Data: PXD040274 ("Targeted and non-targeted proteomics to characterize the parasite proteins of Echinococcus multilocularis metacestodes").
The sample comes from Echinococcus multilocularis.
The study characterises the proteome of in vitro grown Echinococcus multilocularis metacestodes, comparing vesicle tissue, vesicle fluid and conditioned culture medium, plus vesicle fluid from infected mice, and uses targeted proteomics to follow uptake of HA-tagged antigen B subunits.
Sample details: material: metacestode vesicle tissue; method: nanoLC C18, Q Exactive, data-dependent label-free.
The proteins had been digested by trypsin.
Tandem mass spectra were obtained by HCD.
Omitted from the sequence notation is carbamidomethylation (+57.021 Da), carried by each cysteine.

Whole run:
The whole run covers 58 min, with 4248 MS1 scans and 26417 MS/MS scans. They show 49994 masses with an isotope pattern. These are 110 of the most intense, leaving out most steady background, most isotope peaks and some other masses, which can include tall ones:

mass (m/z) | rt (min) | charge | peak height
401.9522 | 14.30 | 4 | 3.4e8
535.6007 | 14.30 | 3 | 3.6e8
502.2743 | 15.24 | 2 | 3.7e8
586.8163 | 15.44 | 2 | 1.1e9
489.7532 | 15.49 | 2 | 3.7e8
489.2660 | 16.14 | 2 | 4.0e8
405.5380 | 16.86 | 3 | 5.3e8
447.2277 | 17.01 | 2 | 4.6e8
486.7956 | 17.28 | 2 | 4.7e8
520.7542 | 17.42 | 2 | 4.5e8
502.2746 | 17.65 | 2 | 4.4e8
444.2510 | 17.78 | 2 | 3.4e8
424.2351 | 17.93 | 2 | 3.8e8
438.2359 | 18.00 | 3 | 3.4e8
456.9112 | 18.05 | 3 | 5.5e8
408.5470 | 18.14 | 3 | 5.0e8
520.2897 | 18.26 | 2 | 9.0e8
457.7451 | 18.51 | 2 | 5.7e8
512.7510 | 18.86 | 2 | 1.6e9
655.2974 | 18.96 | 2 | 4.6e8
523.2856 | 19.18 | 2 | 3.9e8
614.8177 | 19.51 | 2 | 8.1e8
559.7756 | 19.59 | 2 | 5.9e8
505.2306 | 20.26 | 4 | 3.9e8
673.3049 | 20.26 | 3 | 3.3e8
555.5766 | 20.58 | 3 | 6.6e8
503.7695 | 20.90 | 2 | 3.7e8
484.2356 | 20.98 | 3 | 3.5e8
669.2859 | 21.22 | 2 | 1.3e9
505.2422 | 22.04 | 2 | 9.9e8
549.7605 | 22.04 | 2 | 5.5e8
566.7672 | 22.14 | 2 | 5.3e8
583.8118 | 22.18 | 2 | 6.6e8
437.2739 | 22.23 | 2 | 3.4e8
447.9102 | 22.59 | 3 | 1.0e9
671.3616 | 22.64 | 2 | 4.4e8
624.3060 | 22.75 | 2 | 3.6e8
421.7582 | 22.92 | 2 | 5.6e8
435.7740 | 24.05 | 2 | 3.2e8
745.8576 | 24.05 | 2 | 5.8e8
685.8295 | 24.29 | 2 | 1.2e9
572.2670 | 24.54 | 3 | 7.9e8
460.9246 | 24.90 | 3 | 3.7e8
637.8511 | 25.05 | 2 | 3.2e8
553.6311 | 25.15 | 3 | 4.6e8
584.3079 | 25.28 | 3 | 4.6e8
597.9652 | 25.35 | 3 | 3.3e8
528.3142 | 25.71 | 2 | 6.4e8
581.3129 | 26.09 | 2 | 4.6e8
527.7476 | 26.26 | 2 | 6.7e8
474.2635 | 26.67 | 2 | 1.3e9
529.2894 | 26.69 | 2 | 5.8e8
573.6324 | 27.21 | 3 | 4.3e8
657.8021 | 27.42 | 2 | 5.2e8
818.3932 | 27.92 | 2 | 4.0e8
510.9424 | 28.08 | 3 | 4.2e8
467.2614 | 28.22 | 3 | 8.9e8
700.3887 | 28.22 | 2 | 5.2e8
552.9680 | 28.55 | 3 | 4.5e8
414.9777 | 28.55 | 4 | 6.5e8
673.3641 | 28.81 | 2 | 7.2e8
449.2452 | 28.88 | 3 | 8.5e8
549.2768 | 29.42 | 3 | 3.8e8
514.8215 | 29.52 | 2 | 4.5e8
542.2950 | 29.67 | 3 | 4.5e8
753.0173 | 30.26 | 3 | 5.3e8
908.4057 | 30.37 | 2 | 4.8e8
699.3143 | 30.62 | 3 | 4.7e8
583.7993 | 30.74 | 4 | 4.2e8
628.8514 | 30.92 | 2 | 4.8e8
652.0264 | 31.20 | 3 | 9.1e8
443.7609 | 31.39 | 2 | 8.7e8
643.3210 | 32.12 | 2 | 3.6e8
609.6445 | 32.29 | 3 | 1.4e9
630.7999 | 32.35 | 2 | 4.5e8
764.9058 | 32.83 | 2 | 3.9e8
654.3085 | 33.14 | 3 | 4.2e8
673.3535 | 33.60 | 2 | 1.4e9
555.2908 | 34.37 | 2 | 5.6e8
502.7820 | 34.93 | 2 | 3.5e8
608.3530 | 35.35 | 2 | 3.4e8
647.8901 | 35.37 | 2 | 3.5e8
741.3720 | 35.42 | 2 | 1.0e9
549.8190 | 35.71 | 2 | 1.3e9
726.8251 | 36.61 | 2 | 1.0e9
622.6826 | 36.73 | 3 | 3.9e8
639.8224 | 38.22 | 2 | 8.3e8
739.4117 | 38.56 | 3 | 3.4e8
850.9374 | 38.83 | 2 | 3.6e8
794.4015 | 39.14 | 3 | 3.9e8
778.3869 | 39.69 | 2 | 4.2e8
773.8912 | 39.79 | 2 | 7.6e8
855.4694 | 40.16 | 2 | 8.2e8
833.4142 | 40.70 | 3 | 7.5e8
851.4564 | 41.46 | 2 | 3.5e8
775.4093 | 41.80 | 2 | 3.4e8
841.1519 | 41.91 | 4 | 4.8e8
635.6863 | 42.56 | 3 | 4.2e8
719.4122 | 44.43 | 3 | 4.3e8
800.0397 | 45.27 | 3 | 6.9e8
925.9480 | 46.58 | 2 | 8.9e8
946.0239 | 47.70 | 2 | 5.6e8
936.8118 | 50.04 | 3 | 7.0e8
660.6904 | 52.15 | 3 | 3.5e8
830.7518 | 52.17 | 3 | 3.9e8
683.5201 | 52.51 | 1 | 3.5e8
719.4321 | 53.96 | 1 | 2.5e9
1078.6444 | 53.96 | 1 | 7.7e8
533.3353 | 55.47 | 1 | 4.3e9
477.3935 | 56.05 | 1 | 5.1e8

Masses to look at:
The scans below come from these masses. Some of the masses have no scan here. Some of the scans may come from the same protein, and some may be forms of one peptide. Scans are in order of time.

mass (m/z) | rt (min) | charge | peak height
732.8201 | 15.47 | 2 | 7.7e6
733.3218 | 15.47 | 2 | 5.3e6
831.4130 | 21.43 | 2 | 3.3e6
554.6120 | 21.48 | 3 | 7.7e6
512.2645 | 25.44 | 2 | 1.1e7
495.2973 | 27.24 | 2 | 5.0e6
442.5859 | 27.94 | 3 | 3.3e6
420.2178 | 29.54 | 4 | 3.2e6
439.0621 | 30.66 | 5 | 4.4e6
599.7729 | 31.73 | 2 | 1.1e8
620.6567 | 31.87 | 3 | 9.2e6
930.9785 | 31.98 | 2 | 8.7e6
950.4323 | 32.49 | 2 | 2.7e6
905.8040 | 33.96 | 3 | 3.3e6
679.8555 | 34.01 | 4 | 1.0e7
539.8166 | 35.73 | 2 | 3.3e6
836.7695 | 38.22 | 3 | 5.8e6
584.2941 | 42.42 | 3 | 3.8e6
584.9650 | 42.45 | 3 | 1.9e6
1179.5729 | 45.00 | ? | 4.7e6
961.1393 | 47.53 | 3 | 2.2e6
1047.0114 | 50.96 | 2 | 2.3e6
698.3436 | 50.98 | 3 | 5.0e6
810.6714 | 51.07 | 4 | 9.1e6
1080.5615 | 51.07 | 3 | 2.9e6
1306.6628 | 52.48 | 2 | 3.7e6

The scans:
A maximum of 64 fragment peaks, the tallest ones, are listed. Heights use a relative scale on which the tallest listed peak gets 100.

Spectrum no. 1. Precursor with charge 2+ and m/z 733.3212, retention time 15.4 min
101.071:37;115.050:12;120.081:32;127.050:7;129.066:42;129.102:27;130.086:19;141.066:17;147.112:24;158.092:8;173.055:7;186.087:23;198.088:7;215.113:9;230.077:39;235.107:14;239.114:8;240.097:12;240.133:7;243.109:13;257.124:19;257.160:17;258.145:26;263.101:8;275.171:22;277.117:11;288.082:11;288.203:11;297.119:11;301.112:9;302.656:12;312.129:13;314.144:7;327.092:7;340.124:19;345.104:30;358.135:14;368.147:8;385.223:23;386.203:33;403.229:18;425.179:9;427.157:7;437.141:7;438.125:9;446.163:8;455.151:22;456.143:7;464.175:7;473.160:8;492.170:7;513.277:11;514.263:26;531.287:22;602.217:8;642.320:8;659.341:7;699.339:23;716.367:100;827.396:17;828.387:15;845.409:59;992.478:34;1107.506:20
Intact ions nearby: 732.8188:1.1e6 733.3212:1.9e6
Putative peptide: GAGGDDFEGQQQQK picked at isotope +1 (prob. 99%)
From: AP-1 complex subunit gamma (A0A068Y372)
Explained peaks:
716.367,y6
845.409,y7
129.066,b2
230.077,int. GGD
101.071,a2
992.478,y8
386.203,y3-NH3
120.081,F immonium
345.104,int. GGDD
129.102,y1-H2O
514.263,y4-NH3
258.145,y2-NH3
147.112,y1
186.087,b3
699.339,y6-NH3
455.151,b6-H2O
275.171,y2
531.287,y4
1107.506,y9
130.086,y1-NH3
257.124,int. QQ
340.124,b5-H2O
403.229,y3
257.160,y2-H2O
827.396,y7-H2O
828.387,y7-NH3
358.135,b5
235.107,int. DF-CO
243.109,b4
115.050,int. GG
513.277,y4-H2O
288.082,int. GDD
277.117,int. FE
215.113,a4
301.112,int. AGGD
602.217,b7-H2O
158.092,a3
642.320,y5-NH3
263.101,int. DF
473.160,b6
659.341,y5
173.055,int. GD
314.144,int. GQQ

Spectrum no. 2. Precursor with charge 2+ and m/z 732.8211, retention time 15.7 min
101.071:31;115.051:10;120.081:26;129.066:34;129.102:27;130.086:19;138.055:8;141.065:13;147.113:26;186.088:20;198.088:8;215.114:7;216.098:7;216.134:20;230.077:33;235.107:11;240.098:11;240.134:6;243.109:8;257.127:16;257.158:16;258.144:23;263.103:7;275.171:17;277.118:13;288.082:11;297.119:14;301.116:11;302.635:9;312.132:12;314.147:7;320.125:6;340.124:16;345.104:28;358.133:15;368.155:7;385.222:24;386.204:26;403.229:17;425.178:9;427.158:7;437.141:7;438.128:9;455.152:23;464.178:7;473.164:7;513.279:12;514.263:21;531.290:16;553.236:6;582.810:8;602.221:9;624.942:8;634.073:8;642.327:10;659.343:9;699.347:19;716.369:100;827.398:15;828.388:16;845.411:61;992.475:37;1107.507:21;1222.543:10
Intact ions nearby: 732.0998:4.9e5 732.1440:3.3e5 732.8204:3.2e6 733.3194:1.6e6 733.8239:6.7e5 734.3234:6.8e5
Putative peptide: GAGGDDFEGQQQQK (prob. 99%)
From: AP-1 complex subunit gamma (A0A068Y372)
Explained peaks:
716.369,y6
845.411,y7
992.475,y8
129.066,b2
230.077,int. GGD
101.071,a2
345.104,int. GGDD
129.102,y1-H2O
386.204,y3-NH3
120.081,F immonium
147.113,y1
385.222,y3-H2O
258.144,y2-NH3
455.152,b6-H2O
514.263,y4-NH3
1107.507,y9
186.088,b3
699.347,y6-NH3
130.086,y1-NH3
403.229,y3
275.171,y2
340.124,b5-H2O
531.290,y4
828.388,y7-NH3
827.398,y7-H2O
358.133,b5
277.118,int. FE
513.279,y4-H2O
288.082,int. GDD
235.107,int. DF-CO
301.116,int. AGGD
1222.543,y10
115.051,int. GG
642.327,y5-NH3
602.221,b7-H2O
659.343,y5
243.109,b4
314.147,int. GQQ
473.164,b6
263.103,int. DF
215.114,a4

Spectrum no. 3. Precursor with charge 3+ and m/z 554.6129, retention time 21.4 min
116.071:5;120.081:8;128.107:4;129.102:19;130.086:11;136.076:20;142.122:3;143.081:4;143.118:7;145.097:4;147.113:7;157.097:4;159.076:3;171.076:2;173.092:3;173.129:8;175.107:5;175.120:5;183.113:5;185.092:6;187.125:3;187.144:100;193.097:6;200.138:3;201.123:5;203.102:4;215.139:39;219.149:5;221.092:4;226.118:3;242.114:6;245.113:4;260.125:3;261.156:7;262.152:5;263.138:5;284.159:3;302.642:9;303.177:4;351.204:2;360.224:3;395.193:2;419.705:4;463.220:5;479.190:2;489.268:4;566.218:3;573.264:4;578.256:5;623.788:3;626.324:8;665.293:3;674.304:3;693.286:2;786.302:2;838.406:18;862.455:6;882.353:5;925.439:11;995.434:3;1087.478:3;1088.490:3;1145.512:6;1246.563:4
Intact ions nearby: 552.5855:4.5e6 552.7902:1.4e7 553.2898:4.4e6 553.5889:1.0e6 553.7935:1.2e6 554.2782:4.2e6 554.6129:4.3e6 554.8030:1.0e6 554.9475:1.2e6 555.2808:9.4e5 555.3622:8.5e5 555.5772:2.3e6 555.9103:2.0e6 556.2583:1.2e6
Putative peptide: TLVTTGYSPDHEVNK picked at isotope +1 (prob. 99%)
From: AP-1 complex subunit gamma (A0A068Y372)
Explained peaks:
187.144,a2
215.139,b2
136.076,Y immonium
129.102,y1-H2O
838.406,y7
925.439,y8
130.086,y1-NH3
626.324,y5
173.129,int. VT-CO
261.156,y2
147.113,y1
1145.512,y10
193.097,int. GY-CO
185.092,int. SP
242.114,int. TTG-H2O
183.113,int. VT-H2O
463.220,y8^2
578.256,int. PDHEV
201.123,int. VT
175.107,int. TT-CO
203.102,int. TT
1246.563,y11
419.705,y7^2
221.092,int. GY
489.268,y4
157.097,int. SP-CO
573.264,y10^2
360.224,y3
159.076,int. TG
623.788,y11^2
674.304,y12^2
1088.490,y9
260.125,int. TTG
479.190,int. PDHE

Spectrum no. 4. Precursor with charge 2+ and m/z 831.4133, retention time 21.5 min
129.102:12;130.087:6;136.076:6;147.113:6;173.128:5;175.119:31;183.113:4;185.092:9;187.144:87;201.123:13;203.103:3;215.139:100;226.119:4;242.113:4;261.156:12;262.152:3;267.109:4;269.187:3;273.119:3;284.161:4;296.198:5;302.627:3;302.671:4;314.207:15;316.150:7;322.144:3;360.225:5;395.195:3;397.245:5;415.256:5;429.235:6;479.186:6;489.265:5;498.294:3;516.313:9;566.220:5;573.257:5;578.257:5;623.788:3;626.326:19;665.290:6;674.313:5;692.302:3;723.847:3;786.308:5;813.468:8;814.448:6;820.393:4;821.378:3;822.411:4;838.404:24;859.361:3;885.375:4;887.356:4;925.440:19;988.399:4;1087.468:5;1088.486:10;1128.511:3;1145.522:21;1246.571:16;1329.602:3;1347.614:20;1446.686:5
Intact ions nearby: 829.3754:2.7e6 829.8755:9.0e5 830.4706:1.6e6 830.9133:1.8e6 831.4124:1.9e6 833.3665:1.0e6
Putative peptide: TLVTTGYSPDHEVNK picked at isotope +1 (prob. 99%)
From: AP-1 complex subunit gamma (A0A068Y372)
Explained peaks:
215.139,b2
187.144,a2
838.404,y7
1145.522,y10
1347.614,y12
626.326,y5
925.440,y8
1246.571,y11
314.207,b3
201.123,int. VT
129.102,y1-H2O
261.156,y2
185.092,int. SP
130.087,y1-NH3
147.113,y1
479.186,int. PDHE
136.076,Y immonium
360.225,y3
578.257,int. PDHEV
173.128,int. VT-CO
674.313,y12^2
1446.686,y13
296.198,b3-H2O
489.265,y4
397.245,b4-H2O
415.256,b4
183.113,int. VT-H2O
820.393,y7-H2O
267.109,int. HE
203.103,int. TT
623.788,y11^2
692.302,int. PDHEVN
498.294,b5-H2O
723.847,y13^2
1329.602,y12-H2O
821.378,y7-NH3

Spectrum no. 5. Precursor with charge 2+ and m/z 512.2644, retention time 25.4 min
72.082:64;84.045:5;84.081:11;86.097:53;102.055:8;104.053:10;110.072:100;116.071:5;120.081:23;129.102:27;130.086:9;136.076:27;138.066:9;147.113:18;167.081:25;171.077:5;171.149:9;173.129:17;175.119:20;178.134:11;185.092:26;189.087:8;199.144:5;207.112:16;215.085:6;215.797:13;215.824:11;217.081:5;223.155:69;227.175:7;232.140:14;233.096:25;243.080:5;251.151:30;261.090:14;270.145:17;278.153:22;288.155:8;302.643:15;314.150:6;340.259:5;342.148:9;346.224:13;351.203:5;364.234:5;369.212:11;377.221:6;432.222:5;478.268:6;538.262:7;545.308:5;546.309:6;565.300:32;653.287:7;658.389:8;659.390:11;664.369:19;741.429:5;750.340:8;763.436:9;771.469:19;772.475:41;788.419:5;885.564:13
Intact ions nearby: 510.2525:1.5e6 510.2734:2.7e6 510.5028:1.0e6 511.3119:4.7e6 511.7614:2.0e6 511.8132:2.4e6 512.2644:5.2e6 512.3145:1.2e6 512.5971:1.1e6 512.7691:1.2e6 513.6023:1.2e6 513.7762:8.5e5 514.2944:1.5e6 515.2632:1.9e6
Putative peptide: EMVVSTVMK (prob. 99%)
From: AP-1 complex subunit gamma (A0A068Y372)
Explained peaks:
72.082,V immonium
565.300,y5
129.102,y1-H2O
233.096,a2
278.153,y2
664.369,y6
147.113,y1
270.145,int. VST-H2O
261.090,b2
84.081,K-NH3 immonium
104.053,M immonium
130.086,y1-NH3
342.148,b3-H2O
763.436,y7
288.155,int. VST
102.055,a1
377.221,y3
478.268,y4
84.045,E-H2O immonium
243.080,b2-H2O
Looks chimeric with: HIILLAEGR, 2+, precursor 511.31. Ions: y1 175.119, y2 232.140, b2 251.151, b3 364.234, y4 432.222, y6 658.389, y7 771.469

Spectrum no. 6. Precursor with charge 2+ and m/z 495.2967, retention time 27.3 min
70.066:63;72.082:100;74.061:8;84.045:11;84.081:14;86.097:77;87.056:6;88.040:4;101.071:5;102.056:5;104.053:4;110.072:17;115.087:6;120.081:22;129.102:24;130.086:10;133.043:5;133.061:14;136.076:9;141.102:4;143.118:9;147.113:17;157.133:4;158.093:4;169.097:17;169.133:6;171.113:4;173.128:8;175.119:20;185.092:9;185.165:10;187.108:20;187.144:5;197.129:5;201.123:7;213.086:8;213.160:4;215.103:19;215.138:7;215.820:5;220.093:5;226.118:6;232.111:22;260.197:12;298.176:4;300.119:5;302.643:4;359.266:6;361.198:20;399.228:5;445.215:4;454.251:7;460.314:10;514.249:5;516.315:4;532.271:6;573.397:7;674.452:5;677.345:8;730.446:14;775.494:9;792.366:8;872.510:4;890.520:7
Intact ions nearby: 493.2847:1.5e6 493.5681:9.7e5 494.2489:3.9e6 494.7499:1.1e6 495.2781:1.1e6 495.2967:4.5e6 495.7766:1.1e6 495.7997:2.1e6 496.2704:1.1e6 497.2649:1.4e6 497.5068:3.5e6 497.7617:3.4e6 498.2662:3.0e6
Putative peptide: VDTTLTVLK (prob. 99%)
From: AP-1 complex subunit gamma (A0A068Y372)
Explained peaks:
72.082,V immonium
86.097,L/I immonium
129.102,y1-H2O
187.108,a2
215.103,b2
147.113,y1
84.081,K-NH3 immonium
260.197,y2
130.086,y1-NH3
460.314,y4
775.494,y7
74.061,T immonium
573.397,y5
890.520,y8
359.266,y3
674.452,y6
872.510,y8-H2O
88.040,D immonium

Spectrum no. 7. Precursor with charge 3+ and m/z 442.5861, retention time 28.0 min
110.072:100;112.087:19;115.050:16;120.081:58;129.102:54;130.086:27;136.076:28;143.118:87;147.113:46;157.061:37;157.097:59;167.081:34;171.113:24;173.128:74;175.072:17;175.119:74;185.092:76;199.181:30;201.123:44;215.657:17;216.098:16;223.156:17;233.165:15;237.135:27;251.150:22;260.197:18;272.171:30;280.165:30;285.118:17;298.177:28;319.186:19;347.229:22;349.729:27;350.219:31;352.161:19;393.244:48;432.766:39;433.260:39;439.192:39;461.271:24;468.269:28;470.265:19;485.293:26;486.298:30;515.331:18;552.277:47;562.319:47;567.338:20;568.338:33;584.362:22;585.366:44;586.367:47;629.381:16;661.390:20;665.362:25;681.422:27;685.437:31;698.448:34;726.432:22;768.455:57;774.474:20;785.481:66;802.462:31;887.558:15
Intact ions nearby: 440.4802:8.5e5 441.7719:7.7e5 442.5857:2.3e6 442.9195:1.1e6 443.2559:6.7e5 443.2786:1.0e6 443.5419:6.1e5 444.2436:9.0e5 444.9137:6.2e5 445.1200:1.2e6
Putative peptide: SDVHLLVTNSLK (prob. 99%)
From: AP-1 complex subunit gamma (A0A068Y372)
Explained peaks:
110.072,H immonium
129.102,y1-H2O
562.319,y5
552.277,b5
147.113,y1
439.192,b4
350.219,int. VHL
130.086,y1-NH3
665.362,b6
461.271,y4
347.229,y3
661.390,y6
774.474,y7
352.161,int. DVH
260.197,y2
175.072,a2
887.558,y8

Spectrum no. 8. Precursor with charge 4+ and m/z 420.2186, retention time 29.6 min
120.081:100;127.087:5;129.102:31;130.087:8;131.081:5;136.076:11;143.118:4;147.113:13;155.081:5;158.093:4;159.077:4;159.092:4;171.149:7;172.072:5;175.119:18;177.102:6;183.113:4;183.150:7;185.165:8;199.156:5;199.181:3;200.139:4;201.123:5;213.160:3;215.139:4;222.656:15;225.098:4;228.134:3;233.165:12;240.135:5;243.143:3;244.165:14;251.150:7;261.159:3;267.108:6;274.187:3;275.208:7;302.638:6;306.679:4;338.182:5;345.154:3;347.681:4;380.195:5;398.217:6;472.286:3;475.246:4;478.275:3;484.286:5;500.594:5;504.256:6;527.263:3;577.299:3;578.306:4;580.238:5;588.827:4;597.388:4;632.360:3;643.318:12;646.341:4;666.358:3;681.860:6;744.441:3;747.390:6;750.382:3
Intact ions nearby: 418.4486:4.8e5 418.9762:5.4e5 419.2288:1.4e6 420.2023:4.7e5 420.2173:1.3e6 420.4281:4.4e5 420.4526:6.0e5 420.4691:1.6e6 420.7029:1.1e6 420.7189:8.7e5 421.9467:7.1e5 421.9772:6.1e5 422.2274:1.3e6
Putative peptide: FIHEISGFDDLEKK (prob. 99%)
From: Phospholipase B-like (EmuJ_000220500, A0A087W0Z8)
Explained peaks:
120.081,F immonium
129.102,y1-H2O
147.113,y1
233.165,a2
130.087,y1-NH3
275.208,y2
747.390,y6
398.217,b3
380.195,int. IHE
261.159,b2
632.360,y5
527.263,b4

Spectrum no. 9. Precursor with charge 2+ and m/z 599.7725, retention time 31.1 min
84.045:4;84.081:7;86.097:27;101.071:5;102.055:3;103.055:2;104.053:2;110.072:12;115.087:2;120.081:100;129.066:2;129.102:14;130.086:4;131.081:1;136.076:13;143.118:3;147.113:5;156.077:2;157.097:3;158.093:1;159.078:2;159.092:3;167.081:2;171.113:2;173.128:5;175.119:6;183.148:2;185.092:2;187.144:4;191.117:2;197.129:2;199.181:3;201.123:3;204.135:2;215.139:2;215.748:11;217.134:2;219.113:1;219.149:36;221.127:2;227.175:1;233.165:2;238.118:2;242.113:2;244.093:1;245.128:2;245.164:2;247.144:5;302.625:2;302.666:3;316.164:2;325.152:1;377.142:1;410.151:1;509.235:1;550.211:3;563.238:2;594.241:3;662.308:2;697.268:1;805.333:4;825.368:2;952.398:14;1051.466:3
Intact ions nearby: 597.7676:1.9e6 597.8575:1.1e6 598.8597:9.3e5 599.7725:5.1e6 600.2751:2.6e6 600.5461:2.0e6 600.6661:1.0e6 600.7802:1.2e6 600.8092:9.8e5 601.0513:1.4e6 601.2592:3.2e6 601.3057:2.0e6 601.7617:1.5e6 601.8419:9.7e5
Putative peptide: unidentified

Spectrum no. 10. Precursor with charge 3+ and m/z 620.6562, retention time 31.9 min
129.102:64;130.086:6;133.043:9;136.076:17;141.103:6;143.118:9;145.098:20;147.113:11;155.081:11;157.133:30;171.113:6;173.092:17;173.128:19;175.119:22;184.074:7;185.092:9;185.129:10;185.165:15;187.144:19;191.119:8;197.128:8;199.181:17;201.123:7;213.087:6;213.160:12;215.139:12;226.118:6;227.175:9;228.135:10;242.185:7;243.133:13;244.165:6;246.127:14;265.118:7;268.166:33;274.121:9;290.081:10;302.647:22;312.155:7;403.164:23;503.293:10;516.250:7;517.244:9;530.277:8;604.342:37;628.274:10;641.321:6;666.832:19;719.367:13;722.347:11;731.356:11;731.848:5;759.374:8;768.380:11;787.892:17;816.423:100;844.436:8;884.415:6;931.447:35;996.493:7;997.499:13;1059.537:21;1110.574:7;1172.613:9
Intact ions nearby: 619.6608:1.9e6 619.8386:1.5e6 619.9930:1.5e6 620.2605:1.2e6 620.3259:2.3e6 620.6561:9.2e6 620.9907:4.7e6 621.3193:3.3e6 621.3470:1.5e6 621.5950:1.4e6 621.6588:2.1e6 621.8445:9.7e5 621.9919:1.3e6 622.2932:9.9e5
Putative peptide: ATILECLKDPDTSIQR (prob. 99%)
From: AP-1 complex subunit gamma (A0A068Y372)
Explained peaks:
816.423,y7
604.342,y5
931.447,y8
268.166,b3-H2O
403.164,int. LEC
175.119,y1
1059.537,y9
145.098,a2
173.128,int. SI-CO
187.144,int. TI-CO
666.832,y11^2
199.181,int. IL-CO
173.092,b2
787.892,y13^2
246.127,int. CL-CO
719.367,y6
243.133,int. LE
215.139,int. TI
731.356,y12^2
722.347,y12-H2O^2
155.081,b2-H2O
290.081,int. EC
503.293,y4
133.043,C(cam) immonium
227.175,int. IL
274.121,int. CL
185.092,int. DP-CO
517.244,int. CLKD
1172.613,y10
844.436,y14^2
197.128,int. TI-H2O
530.277,y9^2
516.250,int. ILEC
242.185,int. LK
201.123,int. SI
213.087,int. DP

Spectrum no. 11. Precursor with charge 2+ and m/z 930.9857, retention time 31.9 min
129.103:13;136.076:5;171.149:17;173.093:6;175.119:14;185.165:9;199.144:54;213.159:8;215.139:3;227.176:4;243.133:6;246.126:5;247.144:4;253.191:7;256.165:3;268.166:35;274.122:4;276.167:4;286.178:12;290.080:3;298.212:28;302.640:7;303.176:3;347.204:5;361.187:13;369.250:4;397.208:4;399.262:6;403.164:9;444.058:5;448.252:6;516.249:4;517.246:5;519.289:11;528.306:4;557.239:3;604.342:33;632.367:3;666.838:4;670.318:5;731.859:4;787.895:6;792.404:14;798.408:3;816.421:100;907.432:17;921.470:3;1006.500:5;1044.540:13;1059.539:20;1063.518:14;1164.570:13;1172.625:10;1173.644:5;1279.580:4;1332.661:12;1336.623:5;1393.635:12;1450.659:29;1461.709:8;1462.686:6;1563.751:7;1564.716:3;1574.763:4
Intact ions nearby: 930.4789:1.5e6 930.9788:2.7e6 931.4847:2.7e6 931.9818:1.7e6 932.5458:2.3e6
Putative peptide: ATILECLKDPDTSIQR picked at isotope +1 (prob. 99%)
From: AP-1 complex subunit gamma (A0A068Y372)
Explained peaks:
816.421,y7
268.166,b3-H2O
604.342,y5
1059.539,y9
175.119,y1
1044.540,b9
1332.661,y11
286.178,b3
1172.625,y10
403.164,int. LEC
1461.709,y12
787.895,y13^2
243.133,int. LE
399.262,b4
173.093,b2
670.318,b6-H2O
517.246,int. CLKD
246.126,int. CL-CO
528.306,b5
666.838,y11^2
227.176,int. IL
274.122,int. CL
516.249,int. ILEC
1574.763,y13
290.080,int. EC
303.176,y2
921.470,prec-H2O^2
798.408,y7-H2O
215.139,int. TI
Looks chimeric with: VVVIGGGDTGVDCIATATR, 2+, precursor 930.98. Ions: b2 199.144, y2 276.167, b3 298.212, y3 347.204, y4 448.252, y5 519.289, y7 792.404, y8 907.432, y9 1006.500, y10 1063.518, y11 1164.570, y13 1336.623, y14 1393.635, y15 1450.659, y16 1563.751

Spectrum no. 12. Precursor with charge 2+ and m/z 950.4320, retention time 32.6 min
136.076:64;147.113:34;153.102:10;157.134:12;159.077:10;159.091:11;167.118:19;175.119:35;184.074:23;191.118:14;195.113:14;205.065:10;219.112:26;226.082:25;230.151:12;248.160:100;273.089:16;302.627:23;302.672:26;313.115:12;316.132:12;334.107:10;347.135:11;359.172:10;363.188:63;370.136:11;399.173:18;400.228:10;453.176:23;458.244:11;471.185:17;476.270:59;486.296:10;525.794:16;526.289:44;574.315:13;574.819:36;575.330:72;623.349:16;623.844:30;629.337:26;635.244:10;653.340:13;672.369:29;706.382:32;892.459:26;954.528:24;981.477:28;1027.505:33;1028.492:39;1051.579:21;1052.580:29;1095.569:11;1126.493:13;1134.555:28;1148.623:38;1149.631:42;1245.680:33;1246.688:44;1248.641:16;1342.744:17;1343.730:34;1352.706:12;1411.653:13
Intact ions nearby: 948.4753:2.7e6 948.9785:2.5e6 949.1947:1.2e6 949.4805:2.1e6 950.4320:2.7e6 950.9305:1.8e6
Putative peptide: ENSGTYNNQWMVIDTK (prob. 99%)
From: Phospholipase B-like (EmuJ_000220500, A0A087W0Z8)
Explained peaks:
248.160,y2
575.330,y5
136.076,Y immonium
363.188,y3
476.270,y4
147.113,y1
706.382,y6
1134.555,y9
892.459,y7
226.082,b2-H2O
471.185,b5-H2O
1411.653,y11
313.115,b3-H2O
230.151,y2-H2O
159.091,W immonium
370.136,b4-H2O

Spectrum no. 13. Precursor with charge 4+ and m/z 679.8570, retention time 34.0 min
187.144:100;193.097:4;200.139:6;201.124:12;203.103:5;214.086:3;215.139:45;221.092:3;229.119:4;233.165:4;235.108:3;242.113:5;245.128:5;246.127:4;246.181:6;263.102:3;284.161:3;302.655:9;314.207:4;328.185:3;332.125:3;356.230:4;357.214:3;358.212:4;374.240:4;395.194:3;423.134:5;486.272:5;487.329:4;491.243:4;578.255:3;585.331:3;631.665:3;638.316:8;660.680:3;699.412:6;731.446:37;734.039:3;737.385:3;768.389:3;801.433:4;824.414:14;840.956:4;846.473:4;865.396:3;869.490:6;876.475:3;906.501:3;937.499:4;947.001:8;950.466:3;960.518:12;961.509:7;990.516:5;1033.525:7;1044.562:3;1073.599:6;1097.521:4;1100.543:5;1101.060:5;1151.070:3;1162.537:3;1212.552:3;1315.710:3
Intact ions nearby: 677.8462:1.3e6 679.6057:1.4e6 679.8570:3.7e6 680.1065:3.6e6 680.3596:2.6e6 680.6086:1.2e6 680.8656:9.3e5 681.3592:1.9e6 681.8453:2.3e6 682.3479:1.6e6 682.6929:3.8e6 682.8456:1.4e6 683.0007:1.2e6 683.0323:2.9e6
Putative peptide: TLVTTGYSPDHEVNKINDPFLQVK picked at isotope +1 (prob. 99%)
From: AP-1 complex subunit gamma (A0A068Y372)
Explained peaks:
187.144,a2
215.139,b2
731.446,y6
201.124,int. VT
960.518,y8
947.001,y16^2
1073.599,y9
246.181,y2
1100.543,y19^2
203.103,int. TT
990.516,y17^2
245.128,int. PF
486.272,int. PFLQ
846.473,y7
487.329,y4
374.240,y3
840.956,y14^2
358.212,int. PFL
193.097,int. GY-CO
356.230,y3-H2O
229.119,int. EV
314.207,b3
357.214,y3-NH3
1151.070,y20^2
631.665,y16^3
578.255,int. PDHEV
734.039,y19^3
221.092,int. GY
660.680,y17^3

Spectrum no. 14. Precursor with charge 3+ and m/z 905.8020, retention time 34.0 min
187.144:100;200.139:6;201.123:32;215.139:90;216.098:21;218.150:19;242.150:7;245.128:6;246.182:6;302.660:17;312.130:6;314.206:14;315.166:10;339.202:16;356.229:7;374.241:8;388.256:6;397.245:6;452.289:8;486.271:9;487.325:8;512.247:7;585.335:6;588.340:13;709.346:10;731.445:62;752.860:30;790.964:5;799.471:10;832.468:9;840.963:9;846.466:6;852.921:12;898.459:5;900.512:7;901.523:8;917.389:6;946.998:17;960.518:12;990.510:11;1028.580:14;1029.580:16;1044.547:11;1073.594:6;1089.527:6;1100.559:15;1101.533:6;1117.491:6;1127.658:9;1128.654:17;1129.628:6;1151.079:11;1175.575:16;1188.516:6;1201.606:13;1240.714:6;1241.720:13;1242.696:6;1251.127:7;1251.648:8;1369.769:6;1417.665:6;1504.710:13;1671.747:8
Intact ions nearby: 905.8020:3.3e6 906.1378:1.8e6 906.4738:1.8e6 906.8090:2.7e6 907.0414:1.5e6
Putative peptide: TLVTTGYSPDHEVNKINDPFLQVK (prob. 99%)
From: AP-1 complex subunit gamma (A0A068Y372)
Explained peaks:
187.144,a2
215.139,b2
731.445,y6
201.123,int. VT
946.998,y16^2
1100.559,y19^2
314.206,b3
1201.606,y21^2
960.518,y8
990.510,y17^2
1151.079,y20^2
486.271,int. PFLQ
840.963,y14^2
374.241,y3
487.325,y4
1251.127,y22^2
242.150,int. LQ
356.229,y3-H2O
1073.594,y9
245.128,int. PF
846.466,y7
397.245,b4-H2O
246.182,y2
898.459,y15^2

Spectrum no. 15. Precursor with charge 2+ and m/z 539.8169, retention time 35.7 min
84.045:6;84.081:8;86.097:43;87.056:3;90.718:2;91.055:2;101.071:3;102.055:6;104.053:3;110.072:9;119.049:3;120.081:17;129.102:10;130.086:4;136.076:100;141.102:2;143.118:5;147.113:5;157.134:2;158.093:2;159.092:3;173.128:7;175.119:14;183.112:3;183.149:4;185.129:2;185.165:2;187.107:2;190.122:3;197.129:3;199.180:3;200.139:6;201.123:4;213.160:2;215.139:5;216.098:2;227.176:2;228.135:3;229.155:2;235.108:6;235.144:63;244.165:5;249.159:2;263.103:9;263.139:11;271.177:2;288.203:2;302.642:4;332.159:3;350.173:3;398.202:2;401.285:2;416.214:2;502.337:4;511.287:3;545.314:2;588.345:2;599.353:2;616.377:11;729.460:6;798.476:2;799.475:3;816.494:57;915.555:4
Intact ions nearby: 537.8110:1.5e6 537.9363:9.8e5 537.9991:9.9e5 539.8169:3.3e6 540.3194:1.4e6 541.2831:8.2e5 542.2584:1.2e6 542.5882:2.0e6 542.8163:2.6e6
Putative peptide: YVSLNTLLR (prob. 99%)
From: AP-1 complex subunit gamma (A0A068Y372)
Explained peaks:
136.076,Y immonium
235.144,a2
816.494,y7
86.097,L/I immonium
175.119,y1
263.139,b2
616.377,y5
173.128,int. SL-CO
729.460,y6
200.139,int. LN-CO
215.139,int. TL
201.123,int. SL
915.555,y8
502.337,y4
332.159,b3-H2O
197.129,int. TL-H2O
228.135,int. LN
183.112,int. SL-H2O
199.180,int. LL-CO
799.475,y7-NH3
350.173,b3
87.056,N immonium
599.353,y5-NH3
288.203,y2
271.177,y2-NH3
187.107,int. VS
216.098,int. NT
227.176,int. LL
158.093,y1-NH3
401.285,y3
416.214,int. SLNT
798.476,y7-H2O

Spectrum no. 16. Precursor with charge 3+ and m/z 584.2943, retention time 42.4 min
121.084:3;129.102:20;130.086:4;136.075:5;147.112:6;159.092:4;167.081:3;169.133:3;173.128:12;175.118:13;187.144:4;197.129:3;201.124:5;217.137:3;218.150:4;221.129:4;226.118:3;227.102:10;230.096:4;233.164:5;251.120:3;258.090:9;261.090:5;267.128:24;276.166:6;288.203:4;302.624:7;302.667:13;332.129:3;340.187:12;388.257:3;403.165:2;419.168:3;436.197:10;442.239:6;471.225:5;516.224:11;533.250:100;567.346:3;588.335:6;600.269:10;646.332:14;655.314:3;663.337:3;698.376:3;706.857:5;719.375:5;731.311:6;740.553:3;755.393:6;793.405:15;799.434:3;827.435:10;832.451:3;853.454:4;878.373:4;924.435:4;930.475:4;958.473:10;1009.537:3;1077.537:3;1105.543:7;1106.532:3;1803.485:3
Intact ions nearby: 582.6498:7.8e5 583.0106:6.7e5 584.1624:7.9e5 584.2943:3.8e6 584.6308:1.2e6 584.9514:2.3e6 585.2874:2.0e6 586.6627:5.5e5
Putative peptide: KVPELMEMFIPCTR (prob. 99%)
From: AP-1 complex subunit gamma (A0A068Y372)
Explained peaks:
533.250,y4
267.128,y4^2
793.405,y6
646.332,y5
175.118,y1
340.187,int. PEL
516.224,y4-NH3
600.269,int. PELME
227.102,int. PE
827.435,b7
958.473,b8
436.197,y3
258.090,int. PC
1105.543,b9
731.311,int. PELMEM
276.166,y2
471.225,b8-NH3^2
261.090,int. ME
924.435,y7
230.096,int. PC-CO
930.475,a8
567.346,b5
799.434,a7
419.168,y3-NH3
169.133,int. VP-CO
197.129,int. VP

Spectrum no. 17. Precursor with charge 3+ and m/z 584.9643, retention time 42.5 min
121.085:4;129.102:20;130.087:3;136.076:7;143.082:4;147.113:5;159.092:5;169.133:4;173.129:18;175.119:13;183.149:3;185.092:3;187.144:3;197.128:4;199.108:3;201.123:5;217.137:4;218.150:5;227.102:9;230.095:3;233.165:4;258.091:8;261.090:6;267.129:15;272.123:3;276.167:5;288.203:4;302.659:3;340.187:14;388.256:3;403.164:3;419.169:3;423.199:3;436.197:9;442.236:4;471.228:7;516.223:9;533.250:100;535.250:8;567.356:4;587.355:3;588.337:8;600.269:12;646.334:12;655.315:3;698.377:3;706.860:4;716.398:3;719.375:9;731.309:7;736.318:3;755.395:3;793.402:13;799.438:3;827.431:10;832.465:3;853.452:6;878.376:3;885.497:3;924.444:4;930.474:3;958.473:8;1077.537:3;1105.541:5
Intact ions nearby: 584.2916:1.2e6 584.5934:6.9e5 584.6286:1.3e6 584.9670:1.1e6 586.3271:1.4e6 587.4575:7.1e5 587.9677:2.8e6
Putative peptide: KVPELMEMFIPCTR picked at isotope +2 (prob. 99%)
From: AP-1 complex subunit gamma (A0A068Y372)
Explained peaks:
533.250,y4
267.129,y4^2
340.187,int. PEL
175.119,y1
793.402,y6
646.334,y5
600.269,int. PELME
827.431,b7
516.223,y4-NH3
227.102,int. PE
436.197,y3
958.473,b8
258.091,int. PC
731.309,int. PELMEM
471.228,b8-NH3^2
261.090,int. ME
276.167,y2
1105.541,b9
924.444,y7
197.128,int. VP
169.133,int. VP-CO
230.095,int. PC-CO
799.438,a7
419.169,y3-NH3
199.108,int. PE-CO
930.474,a8

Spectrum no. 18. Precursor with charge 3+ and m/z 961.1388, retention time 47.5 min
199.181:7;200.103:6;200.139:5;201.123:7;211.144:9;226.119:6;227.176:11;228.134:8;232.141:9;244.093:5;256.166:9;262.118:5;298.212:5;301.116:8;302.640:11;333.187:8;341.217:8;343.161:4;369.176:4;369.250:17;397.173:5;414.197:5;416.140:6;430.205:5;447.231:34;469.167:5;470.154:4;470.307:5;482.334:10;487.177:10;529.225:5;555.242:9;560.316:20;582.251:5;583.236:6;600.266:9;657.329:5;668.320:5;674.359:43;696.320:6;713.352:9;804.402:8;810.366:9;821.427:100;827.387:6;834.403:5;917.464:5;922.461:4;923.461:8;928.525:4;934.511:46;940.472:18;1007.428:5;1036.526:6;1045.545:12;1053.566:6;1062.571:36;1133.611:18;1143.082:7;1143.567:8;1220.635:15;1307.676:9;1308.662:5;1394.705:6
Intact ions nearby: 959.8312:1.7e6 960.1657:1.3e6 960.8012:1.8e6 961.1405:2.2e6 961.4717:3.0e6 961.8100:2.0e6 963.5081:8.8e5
Putative peptide: ADANDLLNLLGDSSSSSSAQIFNINTGR picked at isotope +1 (prob. 99%)
From: AP-1 complex subunit gamma (A0A068Y372)
Explained peaks:
821.427,y7
934.511,y8
674.359,y6
1062.571,y9
447.231,y4
560.316,y5
940.472,b9
1133.611,y10
1220.635,y11
1045.545,y9-NH3
227.176,int. LL
487.177,b5
713.352,b7
600.266,b6
232.141,y2
810.366,b8-NH3
1307.676,y12
341.217,int. LLN
301.116,int. DAN
923.461,b9-NH3
804.402,y7-NH3
333.187,y3
228.134,int. LN
199.181,int. LL-CO
583.236,b6-NH3
1053.566,b10
827.387,b8
1036.526,b10-NH3
1394.705,y13
416.140,int. DAND
696.320,b7-NH3
200.103,int. AQ
657.329,y6-NH3
430.205,y4-NH3
414.197,int. ANDL
469.167,b5-H2O
262.118,int. FN
200.139,int. LN-CO
582.251,b6-H2O
343.161,int. NDL
470.154,b5-NH3
922.461,b9-H2O

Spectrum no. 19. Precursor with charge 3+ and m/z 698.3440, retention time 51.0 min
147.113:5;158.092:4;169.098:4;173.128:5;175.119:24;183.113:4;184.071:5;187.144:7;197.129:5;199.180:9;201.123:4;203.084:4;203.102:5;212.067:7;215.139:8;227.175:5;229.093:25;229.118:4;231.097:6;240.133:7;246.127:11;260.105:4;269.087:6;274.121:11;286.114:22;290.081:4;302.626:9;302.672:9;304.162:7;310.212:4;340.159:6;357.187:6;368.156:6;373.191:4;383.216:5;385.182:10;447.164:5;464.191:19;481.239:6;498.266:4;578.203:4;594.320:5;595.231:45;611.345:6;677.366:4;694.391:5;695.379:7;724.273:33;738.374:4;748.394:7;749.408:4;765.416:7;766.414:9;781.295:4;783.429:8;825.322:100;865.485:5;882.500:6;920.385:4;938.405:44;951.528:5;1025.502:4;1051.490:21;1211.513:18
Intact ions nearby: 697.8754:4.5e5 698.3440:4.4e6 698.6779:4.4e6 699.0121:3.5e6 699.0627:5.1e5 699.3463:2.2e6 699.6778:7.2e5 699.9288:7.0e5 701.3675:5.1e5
Putative peptide: NNGVLLTAVCLITEMCER (prob. 99%)
From: AP-1 complex subunit gamma (A0A068Y372)
Explained peaks:
825.322,y6
595.231,y4
938.405,y7
724.273,y5
229.093,b2
175.119,y1
286.114,b3
1051.490,y8
464.191,y3
1211.513,y9
246.127,int. CL-CO
274.121,int. CL
385.182,b4
199.180,int. LL-CO
766.414,b8-NH3
215.139,int. LT
783.429,b8
212.067,b2-NH3
187.144,int. LT-CO
304.162,y2
269.087,b3-NH3
231.097,int. TE
611.345,b6
882.500,b9
481.239,b5-NH3
357.187,a4
368.156,b4-NH3
447.164,y3-NH3
227.175,int. LL
197.129,int. LT-H2O
203.102,int. TE-CO
594.320,b6-NH3
694.391,b7-H2O
498.266,b5
373.191,int. VCL
158.092,y1-NH3
1025.502,b10-NH3
260.105,int. VC
578.203,y4-NH3
290.081,int. CE

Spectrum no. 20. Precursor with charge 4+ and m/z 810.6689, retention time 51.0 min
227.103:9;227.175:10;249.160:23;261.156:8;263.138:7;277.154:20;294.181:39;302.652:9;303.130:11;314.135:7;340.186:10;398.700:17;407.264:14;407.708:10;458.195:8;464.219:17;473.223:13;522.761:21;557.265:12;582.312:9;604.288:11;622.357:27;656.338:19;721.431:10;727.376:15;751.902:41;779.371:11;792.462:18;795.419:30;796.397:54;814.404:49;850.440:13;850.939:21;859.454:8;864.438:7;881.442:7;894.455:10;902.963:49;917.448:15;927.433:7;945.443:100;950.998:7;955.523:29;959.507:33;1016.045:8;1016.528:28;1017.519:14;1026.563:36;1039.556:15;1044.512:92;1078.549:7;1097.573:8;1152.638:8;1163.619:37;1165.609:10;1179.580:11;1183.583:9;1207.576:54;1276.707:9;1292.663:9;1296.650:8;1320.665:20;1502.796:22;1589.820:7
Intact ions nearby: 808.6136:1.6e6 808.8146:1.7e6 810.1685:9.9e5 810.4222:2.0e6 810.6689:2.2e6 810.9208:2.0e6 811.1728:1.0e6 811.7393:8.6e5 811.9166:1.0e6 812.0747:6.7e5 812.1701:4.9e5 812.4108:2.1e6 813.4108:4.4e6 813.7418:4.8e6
Putative peptide: ARDDVVASMVYLISQSPELHAYAVSQLFK picked at isotope +2 (prob. 99%)
From: AP-1 complex subunit gamma (A0A068Y372)
Explained peaks:
945.443,b9
1044.512,b10
796.397,b8-H2O
1207.576,b11
814.404,b8
902.963,y16^2
751.902,y13^2
294.181,y2
1163.619,y10
1026.563,y9
959.507,y17^2
795.419,y14^2
955.523,y8
622.357,y5
1502.796,y13
850.939,y15-NH3^2
522.761,b10^2
1320.665,b12
277.154,y2-NH3
656.338,b6
792.462,y7
398.700,b8-H2O^2
464.219,b9-H2O^2
917.448,a9
727.376,b7
407.264,y3
850.440,y15-H2O^2
473.223,b9^2
557.265,b5
1179.580,a11
604.288,b11^2
303.130,int. SQS
407.708,b8^2
721.431,y6
227.175,int. LI
340.186,int. PEL
894.455,y24^3
227.103,int. PE
1292.663,a12
1276.707,y11
582.312,y10^2
1097.573,y19^2
1016.045,y18^2
458.195,b4
859.454,y15^2
314.135,int. SPE
1589.820,y14
950.998,y17-NH3^2
263.138,int. VY
927.433,b9-H2O

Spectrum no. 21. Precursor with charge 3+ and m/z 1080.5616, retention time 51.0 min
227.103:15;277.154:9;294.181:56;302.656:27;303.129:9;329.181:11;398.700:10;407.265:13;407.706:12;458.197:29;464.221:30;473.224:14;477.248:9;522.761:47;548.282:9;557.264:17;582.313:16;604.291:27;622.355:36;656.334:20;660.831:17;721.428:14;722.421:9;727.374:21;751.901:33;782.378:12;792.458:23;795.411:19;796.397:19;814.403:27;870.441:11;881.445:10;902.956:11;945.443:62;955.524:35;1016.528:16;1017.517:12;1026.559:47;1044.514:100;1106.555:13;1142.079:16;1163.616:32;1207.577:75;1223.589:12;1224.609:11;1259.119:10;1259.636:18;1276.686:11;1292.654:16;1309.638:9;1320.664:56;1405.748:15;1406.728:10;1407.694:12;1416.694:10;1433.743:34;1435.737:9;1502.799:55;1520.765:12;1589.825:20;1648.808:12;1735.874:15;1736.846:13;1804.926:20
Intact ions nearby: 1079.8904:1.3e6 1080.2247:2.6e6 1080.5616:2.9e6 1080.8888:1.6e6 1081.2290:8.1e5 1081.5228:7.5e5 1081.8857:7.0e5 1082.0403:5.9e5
Putative peptide: ARDDVVASMVYLISQSPELHAYAVSQLFK picked at isotope +2 (prob. 99%)
From: AP-1 complex subunit gamma (A0A068Y372)
Explained peaks:
1044.514,b10
1207.577,b11
945.443,b9
1320.664,b12
294.181,y2
1502.799,y13
522.761,b10^2
1026.559,y9
622.355,y5
955.524,y8
1433.743,b13
751.901,y13^2
1163.616,y10
464.221,b9-H2O^2
458.197,b4
604.291,b11^2
814.403,b8
792.458,y7
727.374,b7
1589.825,y14
1804.926,y16
656.334,b6
795.411,y14^2
796.397,b8-H2O
557.264,b5
660.831,b12^2
1142.079,b21^2
582.313,y10^2
1735.874,b16
227.103,int. PE
1405.748,y12
721.428,y6
473.224,b9^2
407.265,y3
1106.555,b20^2
1407.694,b26-NH3^2
1648.808,b15
407.706,b8^2
1520.765,b14
1223.589,b22^2
329.181,int. ISQ
902.956,y16^2
1276.686,y11
1259.119,b23^2
398.700,b8-H2O^2
277.154,y2-NH3
303.129,int. SQS
548.282,int. PELHA
477.248,int. PELH

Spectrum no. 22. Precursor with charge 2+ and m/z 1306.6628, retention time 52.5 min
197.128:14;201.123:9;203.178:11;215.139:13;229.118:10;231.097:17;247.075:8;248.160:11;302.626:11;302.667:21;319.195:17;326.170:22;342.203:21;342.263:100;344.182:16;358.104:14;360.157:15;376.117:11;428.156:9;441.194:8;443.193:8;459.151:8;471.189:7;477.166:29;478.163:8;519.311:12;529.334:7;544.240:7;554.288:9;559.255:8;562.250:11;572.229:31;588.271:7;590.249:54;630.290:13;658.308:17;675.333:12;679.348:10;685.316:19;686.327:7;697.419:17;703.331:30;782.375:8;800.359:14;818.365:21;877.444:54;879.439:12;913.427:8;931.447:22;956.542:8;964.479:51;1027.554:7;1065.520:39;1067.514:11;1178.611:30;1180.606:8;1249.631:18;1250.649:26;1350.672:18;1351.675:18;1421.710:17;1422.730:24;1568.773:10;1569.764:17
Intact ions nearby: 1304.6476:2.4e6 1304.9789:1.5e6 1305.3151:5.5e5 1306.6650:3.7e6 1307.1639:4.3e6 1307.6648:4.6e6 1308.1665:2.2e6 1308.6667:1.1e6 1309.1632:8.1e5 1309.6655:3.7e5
Putative peptide: ITEMDIIDLFATALTSPTCSLATK (prob. 99%)
From: AP-1 complex subunit gamma (A0A068Y372)
Explained peaks:
877.444,y8
590.249,b5
964.479,y9
1065.520,y10
572.229,b5-H2O
1178.611,y11
703.331,b6
477.166,int. TEMD
326.170,b3-H2O
931.447,b8
342.203,int. DII
685.316,b6-H2O
1249.631,y12
1351.675,y13 13C
1350.672,y13
319.195,y3
1569.764,y15 13C
231.097,int. TE
1421.710,y14
344.182,b3
360.157,int. MDI
197.128,b2-H2O
358.104,int. EMD-H2O
215.139,b2
630.290,int. PTCSLA
675.333,a6
519.311,y5
248.160,y2
376.117,int. EMD
562.250,a5
1568.773,y15
229.118,int. DI
679.348,y6
201.123,int. SL
913.427,b8-H2O
559.255,int. PTCSL
247.075,int. MD

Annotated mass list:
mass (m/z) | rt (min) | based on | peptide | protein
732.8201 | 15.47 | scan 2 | GAGGDDFEGQQQQK | AP-1 complex subunit gamma (A0A068Y372)
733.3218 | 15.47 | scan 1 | GAGGDDFEGQQQQK picked at isotope +1 | AP-1 complex subunit gamma (A0A068Y372)
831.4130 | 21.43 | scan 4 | TLVTTGYSPDHEVNK picked at isotope +1 | AP-1 complex subunit gamma (A0A068Y372)
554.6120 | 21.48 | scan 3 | TLVTTGYSPDHEVNK picked at isotope +1 | AP-1 complex subunit gamma (A0A068Y372)
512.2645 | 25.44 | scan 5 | EMVVSTVMK | AP-1 complex subunit gamma (A0A068Y372)
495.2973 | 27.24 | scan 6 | VDTTLTVLK | AP-1 complex subunit gamma (A0A068Y372)
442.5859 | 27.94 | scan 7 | SDVHLLVTNSLK | AP-1 complex subunit gamma (A0A068Y372)
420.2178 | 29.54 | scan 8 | FIHEISGFDDLEKK | Phospholipase B-like (A0A087W0Z8)
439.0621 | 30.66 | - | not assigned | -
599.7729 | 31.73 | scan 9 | not assigned | -
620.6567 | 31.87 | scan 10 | ATILECLKDPDTSIQR | AP-1 complex subunit gamma (A0A068Y372)
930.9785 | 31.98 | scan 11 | ATILECLKDPDTSIQR picked at isotope +1 | AP-1 complex subunit gamma (A0A068Y372)
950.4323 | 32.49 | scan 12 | ENSGTYNNQWMVIDTK | Phospholipase B-like (A0A087W0Z8)
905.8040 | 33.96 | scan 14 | TLVTTGYSPDHEVNKINDPFLQVK | AP-1 complex subunit gamma (A0A068Y372)
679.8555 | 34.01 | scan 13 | TLVTTGYSPDHEVNKINDPFLQVK picked at isotope +1 | AP-1 complex subunit gamma (A0A068Y372)
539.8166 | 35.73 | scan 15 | YVSLNTLLR | AP-1 complex subunit gamma (A0A068Y372)
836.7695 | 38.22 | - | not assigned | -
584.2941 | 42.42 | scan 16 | KVPELMEMFIPCTR | AP-1 complex subunit gamma (A0A068Y372)
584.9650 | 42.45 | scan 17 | KVPELMEMFIPCTR picked at isotope +2 | AP-1 complex subunit gamma (A0A068Y372)
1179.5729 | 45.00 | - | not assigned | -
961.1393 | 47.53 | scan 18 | ADANDLLNLLGDSSSSSSAQIFNINTGR picked at isotope +1 | AP-1 complex subunit gamma (A0A068Y372)
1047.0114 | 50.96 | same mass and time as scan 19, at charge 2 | NNGVLLTAVCLITEMCER | AP-1 complex subunit gamma (A0A068Y372)
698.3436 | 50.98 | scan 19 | NNGVLLTAVCLITEMCER | AP-1 complex subunit gamma (A0A068Y372)
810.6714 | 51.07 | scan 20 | ARDDVVASMVYLISQSPELHAYAVSQLFK picked at isotope +2 | AP-1 complex subunit gamma (A0A068Y372)
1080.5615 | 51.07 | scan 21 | ARDDVVASMVYLISQSPELHAYAVSQLFK picked at isotope +2 | AP-1 complex subunit gamma (A0A068Y372)
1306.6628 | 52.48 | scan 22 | ITEMDIIDLFATALTSPTCSLATK | AP-1 complex subunit gamma (A0A068Y372)

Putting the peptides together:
- Scans 1, 2, 3, 4, 5, 6, 7, 10, 11, 13, 14, 15, 16, 17, 18, 19, 20, 21 and 22: 13 peptides of AP-1 complex subunit gamma (A0A068Y372). These scans cover residues 97-108, 167-180, 187-204, 226-249, 327-335, 349-364, 420-428, 434-462, 493-539 and 640-667 of its 877 residues.
- Scans 8 and 12: 2 peptides of Phospholipase B-like (EmuJ_000220500, A0A087W0Z8). These scans cover residues 361-376 and 425-438 of its 597 residues.